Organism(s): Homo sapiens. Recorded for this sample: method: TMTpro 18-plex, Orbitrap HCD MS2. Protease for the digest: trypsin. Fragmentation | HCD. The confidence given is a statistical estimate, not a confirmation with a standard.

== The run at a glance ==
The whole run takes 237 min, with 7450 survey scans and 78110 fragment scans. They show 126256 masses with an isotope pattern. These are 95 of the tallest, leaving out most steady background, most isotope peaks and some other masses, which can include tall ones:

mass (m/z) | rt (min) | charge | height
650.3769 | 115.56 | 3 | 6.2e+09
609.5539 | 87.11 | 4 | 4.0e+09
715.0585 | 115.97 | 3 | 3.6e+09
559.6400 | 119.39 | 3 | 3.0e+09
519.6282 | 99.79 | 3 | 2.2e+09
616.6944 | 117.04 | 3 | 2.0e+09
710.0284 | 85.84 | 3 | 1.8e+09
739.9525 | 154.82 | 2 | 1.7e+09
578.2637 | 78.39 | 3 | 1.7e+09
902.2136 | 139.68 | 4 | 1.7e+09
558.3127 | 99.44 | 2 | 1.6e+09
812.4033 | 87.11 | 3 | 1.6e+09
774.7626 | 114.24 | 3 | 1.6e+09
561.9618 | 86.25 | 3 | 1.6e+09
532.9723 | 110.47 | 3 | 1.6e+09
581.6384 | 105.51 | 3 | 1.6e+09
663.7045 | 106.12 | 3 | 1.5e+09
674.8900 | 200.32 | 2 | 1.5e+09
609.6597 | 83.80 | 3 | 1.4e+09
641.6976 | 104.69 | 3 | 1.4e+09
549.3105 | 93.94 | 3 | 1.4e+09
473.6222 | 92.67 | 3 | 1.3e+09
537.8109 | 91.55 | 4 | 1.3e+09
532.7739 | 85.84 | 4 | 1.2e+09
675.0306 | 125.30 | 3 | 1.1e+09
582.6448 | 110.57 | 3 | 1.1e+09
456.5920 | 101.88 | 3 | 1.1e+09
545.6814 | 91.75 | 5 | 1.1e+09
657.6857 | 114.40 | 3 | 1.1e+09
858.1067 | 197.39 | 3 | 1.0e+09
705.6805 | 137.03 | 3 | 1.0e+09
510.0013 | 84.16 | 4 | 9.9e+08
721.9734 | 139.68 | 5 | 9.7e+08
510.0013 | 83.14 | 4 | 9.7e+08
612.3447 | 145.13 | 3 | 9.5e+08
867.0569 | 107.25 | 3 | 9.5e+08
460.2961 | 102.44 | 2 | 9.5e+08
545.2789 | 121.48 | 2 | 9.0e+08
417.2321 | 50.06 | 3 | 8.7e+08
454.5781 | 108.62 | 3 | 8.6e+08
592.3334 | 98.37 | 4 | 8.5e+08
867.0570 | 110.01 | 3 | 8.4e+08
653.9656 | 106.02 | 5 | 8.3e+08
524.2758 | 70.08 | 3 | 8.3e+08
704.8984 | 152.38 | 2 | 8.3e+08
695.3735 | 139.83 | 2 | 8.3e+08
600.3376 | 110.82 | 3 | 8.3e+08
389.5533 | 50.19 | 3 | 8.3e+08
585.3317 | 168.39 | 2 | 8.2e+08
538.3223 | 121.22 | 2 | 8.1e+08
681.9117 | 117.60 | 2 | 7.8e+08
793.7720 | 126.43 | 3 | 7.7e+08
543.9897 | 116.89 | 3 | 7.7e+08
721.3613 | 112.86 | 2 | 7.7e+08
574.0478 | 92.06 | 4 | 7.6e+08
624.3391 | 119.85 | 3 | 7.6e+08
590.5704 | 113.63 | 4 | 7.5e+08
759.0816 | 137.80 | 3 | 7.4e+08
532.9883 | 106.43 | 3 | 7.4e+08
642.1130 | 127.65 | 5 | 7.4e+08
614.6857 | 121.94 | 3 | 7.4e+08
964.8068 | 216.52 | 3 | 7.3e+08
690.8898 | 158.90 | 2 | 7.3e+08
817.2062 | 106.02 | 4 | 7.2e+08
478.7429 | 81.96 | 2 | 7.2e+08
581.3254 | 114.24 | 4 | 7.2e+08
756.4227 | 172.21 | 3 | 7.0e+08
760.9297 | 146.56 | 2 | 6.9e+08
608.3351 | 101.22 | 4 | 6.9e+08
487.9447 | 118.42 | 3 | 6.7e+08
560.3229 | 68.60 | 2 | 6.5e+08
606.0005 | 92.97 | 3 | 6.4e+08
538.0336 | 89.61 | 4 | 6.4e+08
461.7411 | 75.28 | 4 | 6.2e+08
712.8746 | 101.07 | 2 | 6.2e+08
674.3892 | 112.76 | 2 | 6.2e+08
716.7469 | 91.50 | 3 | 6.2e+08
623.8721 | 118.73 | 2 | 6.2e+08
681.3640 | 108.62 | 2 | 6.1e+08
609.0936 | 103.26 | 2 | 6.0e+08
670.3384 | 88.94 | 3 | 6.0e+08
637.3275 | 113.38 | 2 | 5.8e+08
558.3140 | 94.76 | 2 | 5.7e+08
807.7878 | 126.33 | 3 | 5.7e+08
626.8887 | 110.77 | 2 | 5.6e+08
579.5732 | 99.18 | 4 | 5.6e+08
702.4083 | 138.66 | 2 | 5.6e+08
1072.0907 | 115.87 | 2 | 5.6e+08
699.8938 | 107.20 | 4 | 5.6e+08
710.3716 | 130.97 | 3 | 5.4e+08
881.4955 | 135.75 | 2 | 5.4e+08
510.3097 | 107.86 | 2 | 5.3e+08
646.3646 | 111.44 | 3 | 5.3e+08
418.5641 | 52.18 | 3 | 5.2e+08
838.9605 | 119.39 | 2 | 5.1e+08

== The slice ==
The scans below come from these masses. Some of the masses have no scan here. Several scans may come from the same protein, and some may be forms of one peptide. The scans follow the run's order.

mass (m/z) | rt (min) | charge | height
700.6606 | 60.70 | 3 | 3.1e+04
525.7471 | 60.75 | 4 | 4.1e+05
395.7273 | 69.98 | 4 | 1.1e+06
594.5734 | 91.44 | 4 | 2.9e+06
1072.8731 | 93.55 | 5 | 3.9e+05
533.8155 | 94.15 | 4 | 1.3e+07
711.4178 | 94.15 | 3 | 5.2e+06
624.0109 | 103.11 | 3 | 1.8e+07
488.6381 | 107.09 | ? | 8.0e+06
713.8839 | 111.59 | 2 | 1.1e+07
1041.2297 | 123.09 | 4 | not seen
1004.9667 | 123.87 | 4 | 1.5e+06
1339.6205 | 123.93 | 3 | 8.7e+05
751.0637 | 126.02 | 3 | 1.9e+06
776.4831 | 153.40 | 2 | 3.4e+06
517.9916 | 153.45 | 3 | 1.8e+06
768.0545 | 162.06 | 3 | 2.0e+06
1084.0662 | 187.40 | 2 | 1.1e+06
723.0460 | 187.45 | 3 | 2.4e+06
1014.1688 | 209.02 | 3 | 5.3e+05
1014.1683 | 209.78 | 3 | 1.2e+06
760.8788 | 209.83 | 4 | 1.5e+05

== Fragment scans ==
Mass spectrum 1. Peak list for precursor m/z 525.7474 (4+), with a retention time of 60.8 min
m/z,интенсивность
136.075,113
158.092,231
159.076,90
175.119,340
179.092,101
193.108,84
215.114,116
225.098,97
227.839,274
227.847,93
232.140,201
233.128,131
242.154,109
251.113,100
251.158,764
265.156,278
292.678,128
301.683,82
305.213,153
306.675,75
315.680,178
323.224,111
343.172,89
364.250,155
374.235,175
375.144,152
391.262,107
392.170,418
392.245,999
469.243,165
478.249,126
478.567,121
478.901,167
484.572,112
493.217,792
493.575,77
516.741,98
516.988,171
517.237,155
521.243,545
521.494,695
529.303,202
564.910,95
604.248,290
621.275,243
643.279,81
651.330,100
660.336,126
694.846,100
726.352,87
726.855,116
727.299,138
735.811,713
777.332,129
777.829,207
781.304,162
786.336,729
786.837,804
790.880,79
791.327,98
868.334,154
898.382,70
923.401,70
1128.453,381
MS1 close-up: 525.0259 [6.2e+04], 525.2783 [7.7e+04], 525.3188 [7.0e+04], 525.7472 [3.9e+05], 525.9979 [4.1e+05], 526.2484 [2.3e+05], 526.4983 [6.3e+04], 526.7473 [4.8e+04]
Proposed sequence: (tmtpro)-SHTGERPYSC(cam)QTC(cam)GR
Confidence: confident
Protein: Zinc finger and SCAN domain-containing protein 10 (ZSCAN10, Q96SZ4)
Fragment annotation:
imm(Y) 136.075
y(1)-NH3 158.092
int(TG) 159.076
y(1) 175.119
y(2)-NH3 215.114
y(2) 232.140
b(2)++ 265.156
tag ion 305.213
b(3)-H2O++ 306.675
b(3)++ 315.680
int(GER) 343.172
a(1) 364.250
y(3)-NH3 375.144
y(3) 392.170
b(1) 392.245
b(6)-NH3++ 478.249
y(4) 493.217
prec-H2O++++ 521.243
prec-NH3++++ 521.494
b(2) 529.303
y(5)-NH3 604.248
y(5) 621.275
b(9)-H2O++ 651.330
b(9)++ 660.336
y(12)-NH3++ 727.299
y(12)++ 735.811
y(13)-H2O++ 777.332
y(13)-NH3++ 777.829
y(6) 781.304
y(13)++ 786.336
y(13)++ 13C 786.837
y(7) 868.334
y(9) 1128.453

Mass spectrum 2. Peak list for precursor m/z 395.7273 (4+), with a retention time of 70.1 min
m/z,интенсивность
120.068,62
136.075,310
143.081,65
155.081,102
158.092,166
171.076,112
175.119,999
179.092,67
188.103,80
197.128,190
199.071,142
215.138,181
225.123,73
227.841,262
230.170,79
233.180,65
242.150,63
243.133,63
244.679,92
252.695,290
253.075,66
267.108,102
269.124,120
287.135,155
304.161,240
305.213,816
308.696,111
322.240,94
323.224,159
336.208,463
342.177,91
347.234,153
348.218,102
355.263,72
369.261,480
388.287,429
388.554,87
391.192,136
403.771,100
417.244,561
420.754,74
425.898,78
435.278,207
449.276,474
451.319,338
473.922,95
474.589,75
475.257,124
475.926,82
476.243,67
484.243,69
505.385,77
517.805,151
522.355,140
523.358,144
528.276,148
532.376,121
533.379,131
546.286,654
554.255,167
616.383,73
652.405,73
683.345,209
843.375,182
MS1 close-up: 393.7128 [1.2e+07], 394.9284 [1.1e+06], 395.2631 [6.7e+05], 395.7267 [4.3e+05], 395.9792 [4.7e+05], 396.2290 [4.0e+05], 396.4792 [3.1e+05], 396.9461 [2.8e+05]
Proposed sequence: (tmtpro)-K(tmtpro)C(cam)HEIER
Confidence: confident
Protein: N-alpha-acetyltransferase 15, NatA auxiliary subunit (NAA15, Q9BXJ9)
Fragment annotation:
y(1)-NH3 158.092
y(1) 175.119
y(2)-NH3 287.135
y(2) 304.161
tag ion 305.213
y(5)++ 342.177
b(1)++ 369.261
b(4)+++ 388.554
y(3) 417.244
b(2)++ 449.276
b(3)++ 517.805
y(4)-H2O 528.276
y(4) 546.286
y(5) 683.345
y(6) 843.375

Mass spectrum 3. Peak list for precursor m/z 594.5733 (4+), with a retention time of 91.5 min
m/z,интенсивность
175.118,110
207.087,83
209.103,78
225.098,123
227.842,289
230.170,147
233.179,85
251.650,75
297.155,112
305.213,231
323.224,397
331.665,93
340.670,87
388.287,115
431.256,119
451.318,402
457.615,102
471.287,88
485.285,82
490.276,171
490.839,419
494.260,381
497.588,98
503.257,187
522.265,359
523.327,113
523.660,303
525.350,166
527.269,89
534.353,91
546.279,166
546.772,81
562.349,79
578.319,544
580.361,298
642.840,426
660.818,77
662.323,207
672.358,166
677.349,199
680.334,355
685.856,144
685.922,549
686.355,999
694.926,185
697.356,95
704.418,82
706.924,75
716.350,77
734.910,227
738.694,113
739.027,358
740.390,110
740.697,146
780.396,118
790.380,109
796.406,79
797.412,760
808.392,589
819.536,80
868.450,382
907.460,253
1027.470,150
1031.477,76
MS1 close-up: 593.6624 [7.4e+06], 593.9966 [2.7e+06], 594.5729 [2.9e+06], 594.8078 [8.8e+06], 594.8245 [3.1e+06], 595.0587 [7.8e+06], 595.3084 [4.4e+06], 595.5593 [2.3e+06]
Proposed sequence: (tmtpro)-GC(cam)ASQVPSHS(ph)PK(tmtpro)K(tmtpro)
Confidence: probable
Protein: Zinc finger and SCAN domain-containing protein 10 (ZSCAN10, Q96SZ4)
Fragment annotation:
tag ion 305.213
y(1) 451.318
y(7)+++ 490.276
y(3)++ 490.839
b(2) 522.265
y(4)-H3PO4++ 525.350
b(4)-H2O 662.323
b(4) 680.334
y(7)-H3PO4++ 685.922
int(S(ph)PK(tmtpro)) 697.356
y(7)++ 734.910
a(5) 780.396
b(5)-H2O 790.380
b(5) 808.392
b(6) 907.460

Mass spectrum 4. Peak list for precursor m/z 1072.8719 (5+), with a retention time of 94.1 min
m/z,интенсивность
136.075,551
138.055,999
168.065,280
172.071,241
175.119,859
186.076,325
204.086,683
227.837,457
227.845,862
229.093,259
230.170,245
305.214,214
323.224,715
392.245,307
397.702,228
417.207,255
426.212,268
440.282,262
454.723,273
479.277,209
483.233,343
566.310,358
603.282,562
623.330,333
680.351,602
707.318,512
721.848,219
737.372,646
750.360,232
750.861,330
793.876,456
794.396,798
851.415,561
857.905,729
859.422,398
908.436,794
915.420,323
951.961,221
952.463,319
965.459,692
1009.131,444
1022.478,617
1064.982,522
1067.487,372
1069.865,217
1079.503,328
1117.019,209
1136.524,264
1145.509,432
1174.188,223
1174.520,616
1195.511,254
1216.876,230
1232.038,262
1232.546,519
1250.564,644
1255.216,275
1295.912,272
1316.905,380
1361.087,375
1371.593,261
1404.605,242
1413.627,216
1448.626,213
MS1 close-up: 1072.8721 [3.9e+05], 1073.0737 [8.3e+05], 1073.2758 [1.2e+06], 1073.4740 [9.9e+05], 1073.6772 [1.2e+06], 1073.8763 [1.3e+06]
Proposed sequence: none found

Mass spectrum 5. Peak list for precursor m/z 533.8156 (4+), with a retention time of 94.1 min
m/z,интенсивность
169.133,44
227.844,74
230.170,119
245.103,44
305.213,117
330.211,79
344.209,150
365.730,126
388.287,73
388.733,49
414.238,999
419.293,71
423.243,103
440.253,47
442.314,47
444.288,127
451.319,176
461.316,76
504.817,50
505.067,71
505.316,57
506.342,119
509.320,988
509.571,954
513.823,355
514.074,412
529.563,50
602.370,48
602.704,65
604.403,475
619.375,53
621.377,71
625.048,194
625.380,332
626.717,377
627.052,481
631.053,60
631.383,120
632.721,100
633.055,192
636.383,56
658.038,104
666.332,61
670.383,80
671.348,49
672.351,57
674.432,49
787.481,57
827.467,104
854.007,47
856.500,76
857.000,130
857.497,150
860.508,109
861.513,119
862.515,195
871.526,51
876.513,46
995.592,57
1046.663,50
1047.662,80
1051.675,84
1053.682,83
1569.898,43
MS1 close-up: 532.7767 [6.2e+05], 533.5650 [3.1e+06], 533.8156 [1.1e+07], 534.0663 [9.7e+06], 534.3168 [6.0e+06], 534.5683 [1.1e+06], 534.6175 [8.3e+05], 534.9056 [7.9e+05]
Proposed sequence: (tmtpro)-RPEAS(ph)PVQK(tmtpro)K(tmtpro)
Confidence: confident
Protein: MAP7 domain-containing protein 1 (MAP7D1, Q3KQU3)
Fragment annotation:
tag ion 305.213
b(3)++ 344.209
b(5)-H3PO4++ 414.238
y(2)++ 442.314
y(1) 451.319
b(1) 461.316
y(3)++ 506.342
prec-H3PO4++++ 509.320
prec-H3PO4++++ 13C 509.571
prec-NH3++++ 529.563
y(5)++ 604.403
b(3)-NH3 670.383
y(7)-H3PO4++ 674.432
y(9)-H3PO4++ 787.481
b(5)-H3PO4 827.467

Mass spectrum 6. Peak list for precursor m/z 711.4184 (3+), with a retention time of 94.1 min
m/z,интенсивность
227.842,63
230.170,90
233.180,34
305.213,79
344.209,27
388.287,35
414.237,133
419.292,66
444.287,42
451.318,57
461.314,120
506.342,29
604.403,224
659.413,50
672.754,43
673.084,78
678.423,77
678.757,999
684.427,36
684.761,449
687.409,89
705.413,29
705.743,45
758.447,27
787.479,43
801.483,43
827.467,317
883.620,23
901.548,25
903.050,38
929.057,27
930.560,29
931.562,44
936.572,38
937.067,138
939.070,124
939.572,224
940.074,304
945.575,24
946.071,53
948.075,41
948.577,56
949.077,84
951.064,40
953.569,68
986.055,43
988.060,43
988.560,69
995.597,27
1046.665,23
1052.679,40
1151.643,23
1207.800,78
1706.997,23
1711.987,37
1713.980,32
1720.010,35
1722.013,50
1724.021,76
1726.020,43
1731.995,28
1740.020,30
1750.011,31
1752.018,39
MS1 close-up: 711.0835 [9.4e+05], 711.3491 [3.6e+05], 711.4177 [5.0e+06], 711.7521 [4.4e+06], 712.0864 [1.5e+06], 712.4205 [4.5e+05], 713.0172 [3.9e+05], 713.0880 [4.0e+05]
Same neutral mass as scan 5, in a different charge state and at about the same time. Recurring here: that scan's b(1), b(3)++, y(1), y(3)++ and y(5)++.
Proposed sequence: (tmtpro)-RPEAS(ph)PVQK(tmtpro)K(tmtpro)
Confidence: confident
Protein: MAP7 domain-containing protein 1 (MAP7D1, Q3KQU3)
Fragment annotation:
tag ion 305.213
b(3)++ 344.209
b(5)-H3PO4++ 414.237
y(1) 451.318
b(1) 461.314
y(3)++ 506.342
y(5)++ 604.403
a(3) 659.413
prec-H3PO4+++ 678.757
b(3) 687.409
prec-H2O+++ 705.413
prec-NH3+++ 705.743
b(4) 758.447
y(9)-H3PO4++ 787.479
b(5)-H3PO4 827.467
y(2) 883.620
b(8)-H3PO4 1151.643
y(5) 1207.800

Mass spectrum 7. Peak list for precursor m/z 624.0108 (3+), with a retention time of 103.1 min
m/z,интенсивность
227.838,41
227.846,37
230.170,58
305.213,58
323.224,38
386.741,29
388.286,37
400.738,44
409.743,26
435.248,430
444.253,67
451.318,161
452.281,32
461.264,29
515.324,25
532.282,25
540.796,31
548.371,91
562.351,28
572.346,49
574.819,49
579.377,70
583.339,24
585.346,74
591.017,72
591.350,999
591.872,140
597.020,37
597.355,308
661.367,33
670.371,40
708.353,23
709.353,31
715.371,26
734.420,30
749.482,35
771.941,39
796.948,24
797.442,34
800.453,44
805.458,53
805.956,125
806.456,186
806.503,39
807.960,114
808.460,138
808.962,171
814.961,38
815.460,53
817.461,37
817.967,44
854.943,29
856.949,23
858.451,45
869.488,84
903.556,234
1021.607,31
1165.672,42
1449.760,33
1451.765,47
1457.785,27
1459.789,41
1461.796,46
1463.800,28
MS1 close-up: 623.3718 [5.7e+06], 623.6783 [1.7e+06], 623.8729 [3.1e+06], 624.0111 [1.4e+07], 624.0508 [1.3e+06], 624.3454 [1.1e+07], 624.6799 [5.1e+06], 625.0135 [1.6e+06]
Proposed sequence: (tmtpro)-ARGPGGS(ph)PGGLQK(tmtpro)
Confidence: confident
Protein: Protein phosphatase 1 regulatory subunit 14A (PPP1R14A, Q96A00)
Fragment annotation:
tag ion 305.213
b(6)++ 400.738
b(7)-H3PO4++ 435.248
y(1) 451.318
y(6)++ 452.281
b(2)-NH3 515.324
b(10)-H3PO4++ 540.796
y(2)-NH3 562.351
b(3)-NH3 572.346
y(2) 579.377
prec-H3PO4+++ 591.350
b(12)-H3PO4++ 661.367
y(4) 749.482
y(5) 806.503
b(7)-H3PO4 869.488
y(6) 903.556

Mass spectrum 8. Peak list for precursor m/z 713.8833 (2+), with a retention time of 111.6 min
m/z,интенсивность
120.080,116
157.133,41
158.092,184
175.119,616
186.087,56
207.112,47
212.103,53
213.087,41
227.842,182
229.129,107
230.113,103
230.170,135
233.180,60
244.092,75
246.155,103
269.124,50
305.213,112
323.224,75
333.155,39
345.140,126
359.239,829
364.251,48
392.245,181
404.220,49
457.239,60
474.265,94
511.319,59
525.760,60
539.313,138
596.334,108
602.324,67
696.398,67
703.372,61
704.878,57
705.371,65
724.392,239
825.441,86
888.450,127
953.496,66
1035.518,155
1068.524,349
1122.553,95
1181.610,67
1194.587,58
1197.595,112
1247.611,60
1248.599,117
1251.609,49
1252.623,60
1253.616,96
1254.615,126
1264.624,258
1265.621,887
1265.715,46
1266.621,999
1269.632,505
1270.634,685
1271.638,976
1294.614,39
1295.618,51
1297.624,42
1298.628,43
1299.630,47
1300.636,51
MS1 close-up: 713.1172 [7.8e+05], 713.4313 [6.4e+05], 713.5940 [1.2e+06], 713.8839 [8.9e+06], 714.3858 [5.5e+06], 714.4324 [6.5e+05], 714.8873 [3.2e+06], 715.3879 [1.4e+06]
Proposed sequence: (tmtpro)-SFGQTQDLAR
Confidence: confident
Protein: Zinc finger and SCAN domain-containing protein 10 (ZSCAN10, Q96SZ4)
Fragment annotation:
imm(F) 120.080
y(1)-NH3 158.092
y(1) 175.119
y(2)-NH3 229.129
y(2) 246.155
tag ion 305.213
int(FGQ) 333.155
int(TQD) 345.140
y(3) 359.239
a(1) 364.251
b(1) 392.245
y(4)-NH3 457.239
y(4) 474.265
a(2) 511.319
b(2) 539.313
b(3) 596.334
y(5) 602.324
a(4) 696.398
y(6) 703.372
prec-H2O++ 704.878
prec-NH3++ 705.371
b(4) 724.392
b(5) 825.441
y(8) 888.450
b(6) 953.496
y(9) 1035.518
b(7) 1068.524
b(8) 1181.610

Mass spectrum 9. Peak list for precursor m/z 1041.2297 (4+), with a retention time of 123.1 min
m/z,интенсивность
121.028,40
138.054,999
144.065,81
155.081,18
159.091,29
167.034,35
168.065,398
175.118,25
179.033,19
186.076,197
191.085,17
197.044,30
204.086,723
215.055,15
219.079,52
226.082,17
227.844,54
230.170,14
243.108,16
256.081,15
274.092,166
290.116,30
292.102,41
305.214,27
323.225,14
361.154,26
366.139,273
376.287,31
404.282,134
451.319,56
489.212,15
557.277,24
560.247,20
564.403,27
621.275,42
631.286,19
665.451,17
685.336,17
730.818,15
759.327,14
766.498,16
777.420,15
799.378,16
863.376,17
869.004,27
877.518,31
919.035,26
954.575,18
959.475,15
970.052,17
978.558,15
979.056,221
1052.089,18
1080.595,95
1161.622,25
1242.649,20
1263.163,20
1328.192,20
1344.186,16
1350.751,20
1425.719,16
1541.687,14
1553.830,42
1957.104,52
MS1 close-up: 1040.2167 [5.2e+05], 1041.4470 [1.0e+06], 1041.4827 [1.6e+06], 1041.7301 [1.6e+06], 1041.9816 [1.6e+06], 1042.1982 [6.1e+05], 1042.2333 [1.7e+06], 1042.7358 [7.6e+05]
Proposed sequence: (tmtpro)-VPGNQTSTTLK(tmtpro) carrying about 2408 Da of N-glycan of unsettled composition
Confidence: probable
Protein: Neural cell adhesion molecule L1 (L1CAM, P32004)
Fragment annotation:
HexNAc fragment oxonium 138.054
HexNAc fragment oxonium 144.065
int(PG) 155.081
HexNAc-2H2O oxonium 168.065
HexNAc-H2O oxonium 186.076
HexNAc oxonium 204.086
int(NQ) 243.108
NeuAc-H2O oxonium 274.092
NeuAc oxonium 292.102
tag ion 305.214
HexHexNAc oxonium 366.139
a(1) 376.287
b(1) 404.282
y(1) 451.319
y(2) 564.403
y(3) 665.451
y(4) 766.498
Y0++ 877.518
y(6) 954.575
Y1++ 979.056
Y2++ 1080.595
Y3++ 1161.622
Y4++ 1242.649
y(10) 1350.751
Y1 1957.104

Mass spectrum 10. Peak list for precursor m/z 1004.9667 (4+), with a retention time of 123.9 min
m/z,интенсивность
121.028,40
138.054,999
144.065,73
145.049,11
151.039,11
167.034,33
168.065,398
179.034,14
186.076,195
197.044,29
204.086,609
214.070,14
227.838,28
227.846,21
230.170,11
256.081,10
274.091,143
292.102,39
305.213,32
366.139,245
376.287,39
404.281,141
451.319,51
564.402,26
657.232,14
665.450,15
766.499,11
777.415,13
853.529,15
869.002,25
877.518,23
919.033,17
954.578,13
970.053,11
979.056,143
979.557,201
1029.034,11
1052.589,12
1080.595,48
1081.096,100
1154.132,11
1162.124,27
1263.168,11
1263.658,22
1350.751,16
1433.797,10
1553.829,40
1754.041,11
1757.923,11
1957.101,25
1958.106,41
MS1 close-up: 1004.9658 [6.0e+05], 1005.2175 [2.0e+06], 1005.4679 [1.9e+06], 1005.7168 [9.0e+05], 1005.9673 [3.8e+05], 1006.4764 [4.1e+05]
Proposed sequence: (tmtpro)-VPGNQTSTTLK(tmtpro) carrying about 2263 Da of N-glycan of unsettled composition
Confidence: probable
Protein: Neural cell adhesion molecule L1 (L1CAM, P32004)
Fragment annotation:
HexNAc fragment oxonium 138.054
HexNAc fragment oxonium 144.065
HexNAc-2H2O oxonium 168.065
HexNAc-H2O oxonium 186.076
HexNAc oxonium 204.086
NeuAc-H2O oxonium 274.091
NeuAc oxonium 292.102
tag ion 305.213
HexHexNAc oxonium 366.139
a(1) 376.287
b(1) 404.281
y(1) 451.319
y(2) 564.402
HexHexNAcNeuAc oxonium 657.232
y(3) 665.450
y(4) 766.499
y(5) 853.529
Y0++ 877.518
y(6) 954.578
Y1++ 979.056
Y1++ 13C 979.557
Y2++ 1080.595
Y2++ 13C 1081.096
y(10) 1350.751
Y1 1957.101
Y1 13C 1958.106

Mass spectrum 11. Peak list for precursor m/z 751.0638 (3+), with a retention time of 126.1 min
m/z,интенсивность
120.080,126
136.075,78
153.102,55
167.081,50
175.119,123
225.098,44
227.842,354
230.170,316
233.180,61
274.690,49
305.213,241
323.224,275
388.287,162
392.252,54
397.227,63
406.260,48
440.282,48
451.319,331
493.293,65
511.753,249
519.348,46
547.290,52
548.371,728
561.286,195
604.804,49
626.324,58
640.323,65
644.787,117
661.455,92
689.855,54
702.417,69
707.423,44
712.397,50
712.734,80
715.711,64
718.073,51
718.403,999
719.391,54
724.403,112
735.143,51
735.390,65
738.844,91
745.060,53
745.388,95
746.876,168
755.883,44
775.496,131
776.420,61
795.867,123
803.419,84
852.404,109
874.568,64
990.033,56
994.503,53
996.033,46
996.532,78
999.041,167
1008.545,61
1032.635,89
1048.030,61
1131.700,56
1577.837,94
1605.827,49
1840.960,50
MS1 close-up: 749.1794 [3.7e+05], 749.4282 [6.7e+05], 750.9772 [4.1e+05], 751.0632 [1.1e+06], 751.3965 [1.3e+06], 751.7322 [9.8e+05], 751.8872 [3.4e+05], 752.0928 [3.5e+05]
Proposed sequence: (tmtpro)-TSGSRC(cam)S(ph)VSAVNLPK(tmtpro)
Confidence: confident
Protein: MAP7 domain-containing protein 1 (MAP7D1, Q3KQU3)
Fragment annotation:
y(2)++ 274.690
tag ion 305.213
b(5)++ 397.227
b(1) 406.260
y(1) 451.319
b(2) 493.293
b(7)-H3PO4++ 511.753
y(2) 548.371
b(8)-H3PO4++ 561.286
b(9)-H3PO4++ 604.804
b(10)-H3PO4++ 640.323
b(9)-H2O++ 644.787
y(3) 661.455
b(11)-H3PO4++ 689.855
prec-H3PO4+++ 718.403
b(11)++ 738.844
prec-H2O+++ 745.060
prec-NH3+++ 745.388
b(12)-H3PO4++ 746.876
y(4) 775.496
b(5)-NH3 776.420
b(12)++ 795.867
b(13)-H3PO4++ 803.419
b(13)++ 852.404
y(5) 874.568
y(7) 1032.635
y(8) 1131.700
b(13)-H3PO4 1605.827

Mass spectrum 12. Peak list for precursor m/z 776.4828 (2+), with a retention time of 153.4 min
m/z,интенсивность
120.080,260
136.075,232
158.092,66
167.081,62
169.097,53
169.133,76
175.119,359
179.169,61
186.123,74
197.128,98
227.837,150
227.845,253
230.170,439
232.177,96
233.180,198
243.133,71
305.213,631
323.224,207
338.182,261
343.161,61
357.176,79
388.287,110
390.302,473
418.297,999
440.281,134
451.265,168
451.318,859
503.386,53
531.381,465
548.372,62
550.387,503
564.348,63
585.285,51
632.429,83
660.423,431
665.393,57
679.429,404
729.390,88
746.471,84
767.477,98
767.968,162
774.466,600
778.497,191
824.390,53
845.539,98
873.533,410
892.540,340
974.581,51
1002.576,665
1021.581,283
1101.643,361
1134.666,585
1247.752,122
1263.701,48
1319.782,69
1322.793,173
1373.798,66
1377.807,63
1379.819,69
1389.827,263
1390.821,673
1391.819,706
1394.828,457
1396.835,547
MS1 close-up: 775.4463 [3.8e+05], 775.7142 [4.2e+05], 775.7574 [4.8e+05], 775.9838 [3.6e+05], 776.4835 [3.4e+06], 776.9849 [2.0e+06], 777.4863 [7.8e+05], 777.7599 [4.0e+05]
Proposed sequence: (tmtpro)-ILENVEVK(tmtpro)
Confidence: confident
Protein: Peptidyl-prolyl cis-trans isomerase D (PPID, Q08752)
Fragment annotation:
int(LE) 243.133
tag ion 305.213
int(ENV) 343.161
int(LEN) 357.176
a(1) 390.302
b(1) 418.297
y(1) 451.318
a(2) 503.386
b(2) 531.381
y(2) 550.387
a(3) 632.429
b(3) 660.423
y(3) 679.429
a(4) 746.471
prec-H2O++ 767.477
prec-NH3++ 767.968
b(4) 774.466
y(4) 778.497
a(5) 845.539
b(5) 873.533
y(5) 892.540
a(6) 974.581
b(6) 1002.576
y(6) 1021.581
b(7) 1101.643
y(7) 1134.666

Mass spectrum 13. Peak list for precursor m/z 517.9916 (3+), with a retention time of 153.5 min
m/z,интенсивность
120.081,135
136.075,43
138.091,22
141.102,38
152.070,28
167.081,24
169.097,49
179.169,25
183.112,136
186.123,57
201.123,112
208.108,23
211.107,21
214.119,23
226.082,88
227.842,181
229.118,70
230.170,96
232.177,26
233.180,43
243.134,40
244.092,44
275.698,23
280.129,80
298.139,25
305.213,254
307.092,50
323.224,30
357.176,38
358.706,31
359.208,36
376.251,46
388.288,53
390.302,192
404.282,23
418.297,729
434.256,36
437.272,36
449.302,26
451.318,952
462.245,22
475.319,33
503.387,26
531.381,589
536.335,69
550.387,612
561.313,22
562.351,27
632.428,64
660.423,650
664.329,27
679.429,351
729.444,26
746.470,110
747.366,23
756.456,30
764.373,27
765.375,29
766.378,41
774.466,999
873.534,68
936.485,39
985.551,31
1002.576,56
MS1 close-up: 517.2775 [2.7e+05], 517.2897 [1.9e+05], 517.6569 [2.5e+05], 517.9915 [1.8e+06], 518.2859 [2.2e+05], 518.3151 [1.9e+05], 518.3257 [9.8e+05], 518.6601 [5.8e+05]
Same neutral mass as scan 12, at another charge and at about the same time. Recurring here: scan 12's b(2), b(3), b(4), b(5), b(6), y(1), y(2) and y(3).
Proposed sequence: (tmtpro)-ILENVEVK(tmtpro)
Confidence: confident
Protein: Peptidyl-prolyl cis-trans isomerase D (PPID, Q08752)
Fragment annotation:
int(NV-CO) 186.123
int(VE-CO) 201.123
int(VE-H2O) 211.107
int(NV) 214.119
int(EN-H2O) 226.082
int(VE) 229.118
int(LE) 243.134
int(EN) 244.092
y(2)++ 275.698
tag ion 305.213
int(LEN) 357.176
a(1) 390.302
b(1) 418.297
y(1) 451.318
a(2) 503.387
b(2) 531.381
y(2) 550.387
a(3) 632.428
b(3) 660.423
y(3) 679.429
a(4) 746.470
b(4)-H2O 756.456
b(4) 774.466
b(5) 873.534
b(6)-NH3 985.551
b(6) 1002.576

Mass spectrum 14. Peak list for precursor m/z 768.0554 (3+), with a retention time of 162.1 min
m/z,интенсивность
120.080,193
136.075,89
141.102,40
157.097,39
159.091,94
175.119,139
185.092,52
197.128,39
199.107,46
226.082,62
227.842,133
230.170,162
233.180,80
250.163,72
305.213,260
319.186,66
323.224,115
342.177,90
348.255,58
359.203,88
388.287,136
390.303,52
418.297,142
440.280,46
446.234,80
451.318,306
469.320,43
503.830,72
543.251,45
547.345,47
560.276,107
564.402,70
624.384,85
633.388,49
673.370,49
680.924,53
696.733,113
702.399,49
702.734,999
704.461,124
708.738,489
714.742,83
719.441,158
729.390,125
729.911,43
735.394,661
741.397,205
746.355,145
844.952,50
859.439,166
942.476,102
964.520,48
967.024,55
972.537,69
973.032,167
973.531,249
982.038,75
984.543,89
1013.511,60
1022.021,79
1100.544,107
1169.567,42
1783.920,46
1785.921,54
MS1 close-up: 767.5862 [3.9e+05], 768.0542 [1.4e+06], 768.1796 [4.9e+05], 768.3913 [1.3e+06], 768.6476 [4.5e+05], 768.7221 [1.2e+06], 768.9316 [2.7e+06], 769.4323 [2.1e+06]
Proposed sequence: (tmtpro)-LSK(tmtpro)S(ph)SAT(ph)LWNSPSR
Confidence: probable
Runners-up: (tmtpro)-LS(ph)K(tmtpro)SSAT(ph)LWNSPSR (unlikely)
Protein: MAP7 domain-containing protein 1 (MAP7D1, Q3KQU3)
Fragment annotation (first sequence):
imm(W) 159.091
y(1) 175.119
tag ion 305.213
y(3)-NH3 342.177
y(3) 359.203
a(1) 390.303
b(1) 418.297
y(4) 446.234
b(3)++ 469.320
b(4)-H3PO4++ 503.830
y(5)-NH3 543.251
b(5)-H3PO4++ 547.345
y(5) 560.276
b(7)-H3PO4++ 673.370
b(8)-H3PO4++ 729.911
prec-H3PO4+++ 735.394
y(6) 746.355
y(7) 859.439
y(8)-H3PO4 942.476
y(9)-H3PO4 1013.511
y(10)-H3PO4 1100.544

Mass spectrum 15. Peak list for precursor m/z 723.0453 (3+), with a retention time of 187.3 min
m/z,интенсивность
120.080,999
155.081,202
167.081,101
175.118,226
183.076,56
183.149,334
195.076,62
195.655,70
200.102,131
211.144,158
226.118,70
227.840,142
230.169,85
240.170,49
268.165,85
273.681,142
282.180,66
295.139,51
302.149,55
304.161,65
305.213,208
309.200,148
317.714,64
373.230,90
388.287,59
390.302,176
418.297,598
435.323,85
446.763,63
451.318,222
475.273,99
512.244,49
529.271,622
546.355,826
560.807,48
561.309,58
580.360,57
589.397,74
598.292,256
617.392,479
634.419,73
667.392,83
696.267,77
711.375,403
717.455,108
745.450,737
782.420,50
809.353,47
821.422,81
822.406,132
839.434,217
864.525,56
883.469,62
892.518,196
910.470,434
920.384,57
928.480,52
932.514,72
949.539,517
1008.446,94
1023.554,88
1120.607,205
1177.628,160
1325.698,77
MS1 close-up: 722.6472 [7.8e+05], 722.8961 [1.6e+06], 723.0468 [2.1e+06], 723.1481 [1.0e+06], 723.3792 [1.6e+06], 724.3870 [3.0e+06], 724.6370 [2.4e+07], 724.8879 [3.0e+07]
Proposed sequence: (tmtpro)-IQAQFGPLAQLS(ph)PQER
Confidence: confident
Protein: Signal transducer and activator of transcription 5B (STAT5B, P51692)
Fragment annotation:
imm(F) 120.080
int(GP) 155.081
y(1) 175.118
int(PL-CO) 183.149
int(QA) 200.102
int(PL) 211.144
int(PQ) 226.118
int(GPL) 268.165
int(PLA) 282.180
int(FGP) 302.149
y(2) 304.161
tag ion 305.213
a(1) 390.302
b(1) 418.297
y(4)-NH3 512.244
y(4) 529.271
b(2) 546.355
y(10)-H3PO4++ 560.807
y(10)-H3PO4++ 13C 561.309
a(3) 589.397
y(5)-H3PO4 598.292
b(3) 617.392
y(5) 696.267
y(6)-H3PO4 711.375
a(4) 717.455
b(4) 745.450
y(6) 809.353
y(7)-H3PO4 839.434
a(5) 864.525
b(5) 892.518
y(8)-H3PO4 910.470
y(7)-NH3 920.384
b(6)-NH3 932.514
b(6) 949.539
y(8) 1008.446
y(9)-H3PO4 1023.554
y(10)-H3PO4 1120.607
y(11)-H3PO4 1177.628

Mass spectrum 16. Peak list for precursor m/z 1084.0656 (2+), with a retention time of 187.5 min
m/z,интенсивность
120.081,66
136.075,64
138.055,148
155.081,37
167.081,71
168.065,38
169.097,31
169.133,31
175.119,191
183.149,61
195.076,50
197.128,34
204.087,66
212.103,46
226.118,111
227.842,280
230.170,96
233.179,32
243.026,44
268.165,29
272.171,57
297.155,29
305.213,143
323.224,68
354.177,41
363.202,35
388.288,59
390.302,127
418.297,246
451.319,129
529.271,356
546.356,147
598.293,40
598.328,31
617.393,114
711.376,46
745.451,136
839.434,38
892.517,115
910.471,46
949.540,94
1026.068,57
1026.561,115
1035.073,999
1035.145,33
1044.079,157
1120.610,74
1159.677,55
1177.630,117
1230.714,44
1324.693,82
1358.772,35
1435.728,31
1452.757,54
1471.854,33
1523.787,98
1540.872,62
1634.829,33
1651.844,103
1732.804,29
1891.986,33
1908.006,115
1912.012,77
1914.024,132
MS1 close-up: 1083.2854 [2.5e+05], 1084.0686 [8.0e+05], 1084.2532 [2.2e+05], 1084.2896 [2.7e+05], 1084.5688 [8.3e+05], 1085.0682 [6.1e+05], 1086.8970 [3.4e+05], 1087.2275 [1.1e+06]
The same neutral mass as scan 15, at another charge and at about the same time. Shared peaks include that scan's b(1), b(2), b(3), b(4), b(5), b(6), y(1) and y(4).
Proposed sequence: (tmtpro)-IQAQFGPLAQLS(ph)PQER
Confidence: confident
Protein: Signal transducer and activator of transcription 5B (STAT5B, P51692)
Fragment annotation:
imm(F) 120.081
int(GP) 155.081
y(1) 175.119
int(PQ) 226.118
int(GPL) 268.165
tag ion 305.213
a(1) 390.302
b(1) 418.297
y(4) 529.271
b(2) 546.356
y(5)-H3PO4 598.293
b(3) 617.393
y(6)-H3PO4 711.376
b(4) 745.451
y(7)-H3PO4 839.434
b(5) 892.517
y(8)-H3PO4 910.471
b(6) 949.540
prec-H3PO4++ 1035.073
y(10)-H3PO4 1120.610
b(8) 1159.677
y(11)-H3PO4 1177.630
b(9) 1230.714
y(12)-H3PO4 1324.693
b(10) 1358.772
y(13)-H3PO4 1452.757
b(11) 1471.854
y(14)-H3PO4 1523.787
b(12)-H3PO4 1540.872
y(15)-H3PO4 1651.844
y(15)-NH3 1732.804

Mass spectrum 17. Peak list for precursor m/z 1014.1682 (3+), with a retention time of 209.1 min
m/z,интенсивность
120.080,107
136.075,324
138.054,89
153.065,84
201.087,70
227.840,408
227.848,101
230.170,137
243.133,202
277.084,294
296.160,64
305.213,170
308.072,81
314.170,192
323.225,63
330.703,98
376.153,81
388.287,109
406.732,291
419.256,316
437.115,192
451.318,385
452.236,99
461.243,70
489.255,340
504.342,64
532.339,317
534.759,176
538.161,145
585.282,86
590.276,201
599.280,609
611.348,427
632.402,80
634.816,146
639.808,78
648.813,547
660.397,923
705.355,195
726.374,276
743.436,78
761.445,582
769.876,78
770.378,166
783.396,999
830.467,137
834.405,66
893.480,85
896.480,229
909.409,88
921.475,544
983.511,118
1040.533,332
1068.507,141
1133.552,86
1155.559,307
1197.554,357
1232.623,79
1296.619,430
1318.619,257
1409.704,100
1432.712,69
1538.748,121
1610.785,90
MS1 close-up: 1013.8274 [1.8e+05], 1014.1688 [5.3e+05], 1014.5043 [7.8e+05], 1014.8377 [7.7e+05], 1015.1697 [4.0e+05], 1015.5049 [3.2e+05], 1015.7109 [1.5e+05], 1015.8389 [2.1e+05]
Proposed sequence: (tmtpro)-NLQTC(cam)M(ox)EVLEALYDGSLGDC(cam)K(tmtpro)
Confidence: confident
Protein: N-alpha-acetyltransferase 15, NatA auxiliary subunit (NAA15, Q9BXJ9)
Fragment annotation:
imm(Y) 136.075
int(EA) 201.087
int(LE) 243.133
int(M(ox)E) 277.084
int(LEA-H2O) 296.160
tag ion 305.213
int(C(cam)M(ox)) 308.072
int(LEA) 314.170
int(M(ox)EV) 376.153
b(1) 419.256
int(C(cam)M(ox)E) 437.115
y(1) 451.318
a(2) 504.342
b(2) 532.339
int(TC(cam)M(ox)E) 538.161
y(2) 611.348
a(3) 632.402
b(3) 660.397
y(3) 726.374
b(4)-H2O 743.436
b(4) 761.445
y(4) 783.396
a(5) 893.480
y(5) 896.480
b(5) 921.475
y(6) 983.511
y(7) 1040.533
b(6) 1068.507
b(7)-CH4SO 1133.552
y(8) 1155.559
b(7) 1197.554
b(8)-CH4SO 1232.623
b(8) 1296.619
y(9) 1318.619
b(9) 1409.704
b(10) 1538.748

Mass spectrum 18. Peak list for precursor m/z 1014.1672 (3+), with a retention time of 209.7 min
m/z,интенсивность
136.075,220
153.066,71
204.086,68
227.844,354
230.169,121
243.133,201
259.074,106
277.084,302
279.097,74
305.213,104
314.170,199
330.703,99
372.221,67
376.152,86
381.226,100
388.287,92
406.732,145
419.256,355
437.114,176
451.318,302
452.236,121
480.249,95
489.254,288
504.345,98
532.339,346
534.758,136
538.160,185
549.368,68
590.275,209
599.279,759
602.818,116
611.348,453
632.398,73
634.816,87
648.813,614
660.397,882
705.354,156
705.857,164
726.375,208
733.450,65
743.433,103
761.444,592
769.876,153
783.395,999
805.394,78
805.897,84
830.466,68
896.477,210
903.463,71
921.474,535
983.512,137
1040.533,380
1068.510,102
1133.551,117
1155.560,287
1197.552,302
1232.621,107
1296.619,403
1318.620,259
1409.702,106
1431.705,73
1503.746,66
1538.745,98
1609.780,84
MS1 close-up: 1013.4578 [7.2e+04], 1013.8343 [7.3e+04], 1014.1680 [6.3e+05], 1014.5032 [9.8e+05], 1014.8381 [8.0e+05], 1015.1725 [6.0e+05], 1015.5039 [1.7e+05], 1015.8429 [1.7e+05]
The same precursor as scan 17. Shared peaks include that scan's y(2), y(3), y(4), y(5), y(6), y(7), y(8) and y(9).
Proposed sequence: (tmtpro)-NLQTC(cam)M(ox)EVLEALYDGSLGDC(cam)K(tmtpro)
Confidence: confident
Protein: N-alpha-acetyltransferase 15, NatA auxiliary subunit (NAA15, Q9BXJ9)
Fragment annotation:
imm(Y) 136.075
int(LE) 243.133
int(M(ox)E-H2O) 259.074
int(M(ox)E) 277.084
int(YD) 279.097
tag ion 305.213
int(LEA) 314.170
int(M(ox)EV) 376.152
b(1) 419.256
int(C(cam)M(ox)E) 437.114
y(1) 451.318
a(2) 504.345
b(2) 532.339
int(TC(cam)M(ox)E) 538.160
y(2) 611.348
a(3) 632.398
b(3) 660.397
y(3) 726.375
a(4) 733.450
b(4)-H2O 743.433
b(4) 761.444
y(4) 783.395
y(5) 896.477
b(5)-H2O 903.463
b(5) 921.474
y(6) 983.512
y(7) 1040.533
b(6) 1068.510
b(7)-CH4SO 1133.551
y(8) 1155.560
b(7) 1197.552
b(8)-CH4SO 1232.621
b(8) 1296.619
y(9) 1318.620
b(9) 1409.702
y(10) 1431.705
b(10) 1538.745
b(11) 1609.780

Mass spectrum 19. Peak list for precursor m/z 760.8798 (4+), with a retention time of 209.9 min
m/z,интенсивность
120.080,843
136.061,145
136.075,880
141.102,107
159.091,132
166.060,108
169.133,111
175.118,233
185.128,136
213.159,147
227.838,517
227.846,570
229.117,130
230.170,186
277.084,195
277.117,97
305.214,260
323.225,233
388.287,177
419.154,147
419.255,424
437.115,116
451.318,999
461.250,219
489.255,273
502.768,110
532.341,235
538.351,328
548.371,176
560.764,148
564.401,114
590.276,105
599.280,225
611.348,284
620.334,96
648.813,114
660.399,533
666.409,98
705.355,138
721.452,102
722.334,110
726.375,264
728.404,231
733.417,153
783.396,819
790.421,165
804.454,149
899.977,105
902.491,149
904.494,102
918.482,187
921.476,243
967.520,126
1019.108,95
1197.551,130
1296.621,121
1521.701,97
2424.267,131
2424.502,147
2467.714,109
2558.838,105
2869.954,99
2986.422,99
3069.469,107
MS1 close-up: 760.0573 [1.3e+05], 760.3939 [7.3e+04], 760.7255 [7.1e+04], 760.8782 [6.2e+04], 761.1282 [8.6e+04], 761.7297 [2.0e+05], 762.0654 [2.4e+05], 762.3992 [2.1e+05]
The same neutral mass as scan 17, in a different charge state. Recurring here: scan 17's b(3), b(5), b(7), b(8), y(1), y(2), y(3) and y(4).
Proposed sequence: (tmtpro)-NLQTC(cam)M(ox)EVLEALYDGSLGDC(cam)K(tmtpro)
Confidence: confident
Protein: N-alpha-acetyltransferase 15, NatA auxiliary subunit (NAA15, Q9BXJ9)
Fragment annotation:
imm(Y) 136.075
tag ion 305.214
b(1) 419.255
int(C(cam)M(ox)E) 437.115
y(1) 451.318
b(2) 532.341
y(2) 611.348
b(3) 660.399
y(3) 726.375
y(4) 783.396
b(5) 921.476
b(7) 1197.551
b(8) 1296.621

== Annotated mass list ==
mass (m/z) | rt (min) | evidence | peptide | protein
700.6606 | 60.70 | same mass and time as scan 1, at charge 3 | (tmtpro)-SHTGERPYSC(cam)QTC(cam)GR | ZSCAN10
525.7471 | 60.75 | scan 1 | (tmtpro)-SHTGERPYSC(cam)QTC(cam)GR | ZSCAN10
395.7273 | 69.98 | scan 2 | (tmtpro)-K(tmtpro)C(cam)HEIER | NAA15
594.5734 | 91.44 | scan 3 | (tmtpro)-GC(cam)ASQVPSHS(ph)PK(tmtpro)K(tmtpro) | ZSCAN10
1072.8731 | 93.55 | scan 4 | unlabelled | -
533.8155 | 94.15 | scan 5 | (tmtpro)-RPEAS(ph)PVQK(tmtpro)K(tmtpro) | MAP7D1
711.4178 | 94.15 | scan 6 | (tmtpro)-RPEAS(ph)PVQK(tmtpro)K(tmtpro) | MAP7D1
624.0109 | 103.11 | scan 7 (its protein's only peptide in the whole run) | (tmtpro)-ARGPGGS(ph)PGGLQK(tmtpro) | PPP1R14A (rests on one peptide)
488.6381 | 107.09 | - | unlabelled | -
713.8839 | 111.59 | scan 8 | (tmtpro)-SFGQTQDLAR | ZSCAN10
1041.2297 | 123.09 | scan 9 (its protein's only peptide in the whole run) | (tmtpro)-VPGNQTSTTLK(tmtpro), glycosylated (about 2408 Da of glycan, composition uncertain) | L1CAM (rests on one peptide)
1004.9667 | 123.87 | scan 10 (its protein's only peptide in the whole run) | (tmtpro)-VPGNQTSTTLK(tmtpro) plus an N-glycan near 2263 Da; its composition is open | L1CAM (rests on one peptide)
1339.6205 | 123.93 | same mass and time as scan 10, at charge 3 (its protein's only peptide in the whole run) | (tmtpro)-VPGNQTSTTLK(tmtpro) carrying about 2263 Da of N-glycan of unsettled composition | L1CAM (rests on one peptide)
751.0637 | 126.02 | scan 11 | (tmtpro)-TSGSRC(cam)S(ph)VSAVNLPK(tmtpro) | MAP7D1
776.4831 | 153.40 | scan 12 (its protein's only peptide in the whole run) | (tmtpro)-ILENVEVK(tmtpro) | PPID (rests on one peptide)
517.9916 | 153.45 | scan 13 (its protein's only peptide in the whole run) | (tmtpro)-ILENVEVK(tmtpro) | PPID (rests on one peptide)
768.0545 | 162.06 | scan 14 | (tmtpro)-LSK(tmtpro)S(ph)SAT(ph)LWNSPSR (site uncertain) | MAP7D1
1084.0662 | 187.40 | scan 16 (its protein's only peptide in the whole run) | (tmtpro)-IQAQFGPLAQLS(ph)PQER | STAT5B (rests on one peptide)
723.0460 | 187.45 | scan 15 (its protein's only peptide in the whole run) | (tmtpro)-IQAQFGPLAQLS(ph)PQER | STAT5B (rests on one peptide)
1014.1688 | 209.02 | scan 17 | (tmtpro)-NLQTC(cam)M(ox)EVLEALYDGSLGDC(cam)K(tmtpro) | NAA15
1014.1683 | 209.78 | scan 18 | (tmtpro)-NLQTC(cam)M(ox)EVLEALYDGSLGDC(cam)K(tmtpro) | NAA15
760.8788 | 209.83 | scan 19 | (tmtpro)-NLQTC(cam)M(ox)EVLEALYDGSLGDC(cam)K(tmtpro) | NAA15

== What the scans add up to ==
- Scans 1, 3 and 8: 3 peptides of Zinc finger and SCAN domain-containing protein 10 (ZSCAN10, Q96SZ4). These scans cover residues 153-165, 614-623 and 683-697 of its 780 residues.
- Scans 2, 17, 18 and 19: 2 peptides of N-alpha-acetyltransferase 15, NatA auxiliary subunit (NAA15, Q9BXJ9). These scans cover residues 507-513 and 798-818 of its 866 residues.
- Scans 5, 6, 11 and 14: 3 peptides of MAP7 domain-containing protein 1 (MAP7D1, Q3KQU3). These scans cover residues 246-260, 270-283 and 406-415 of its 841 residues.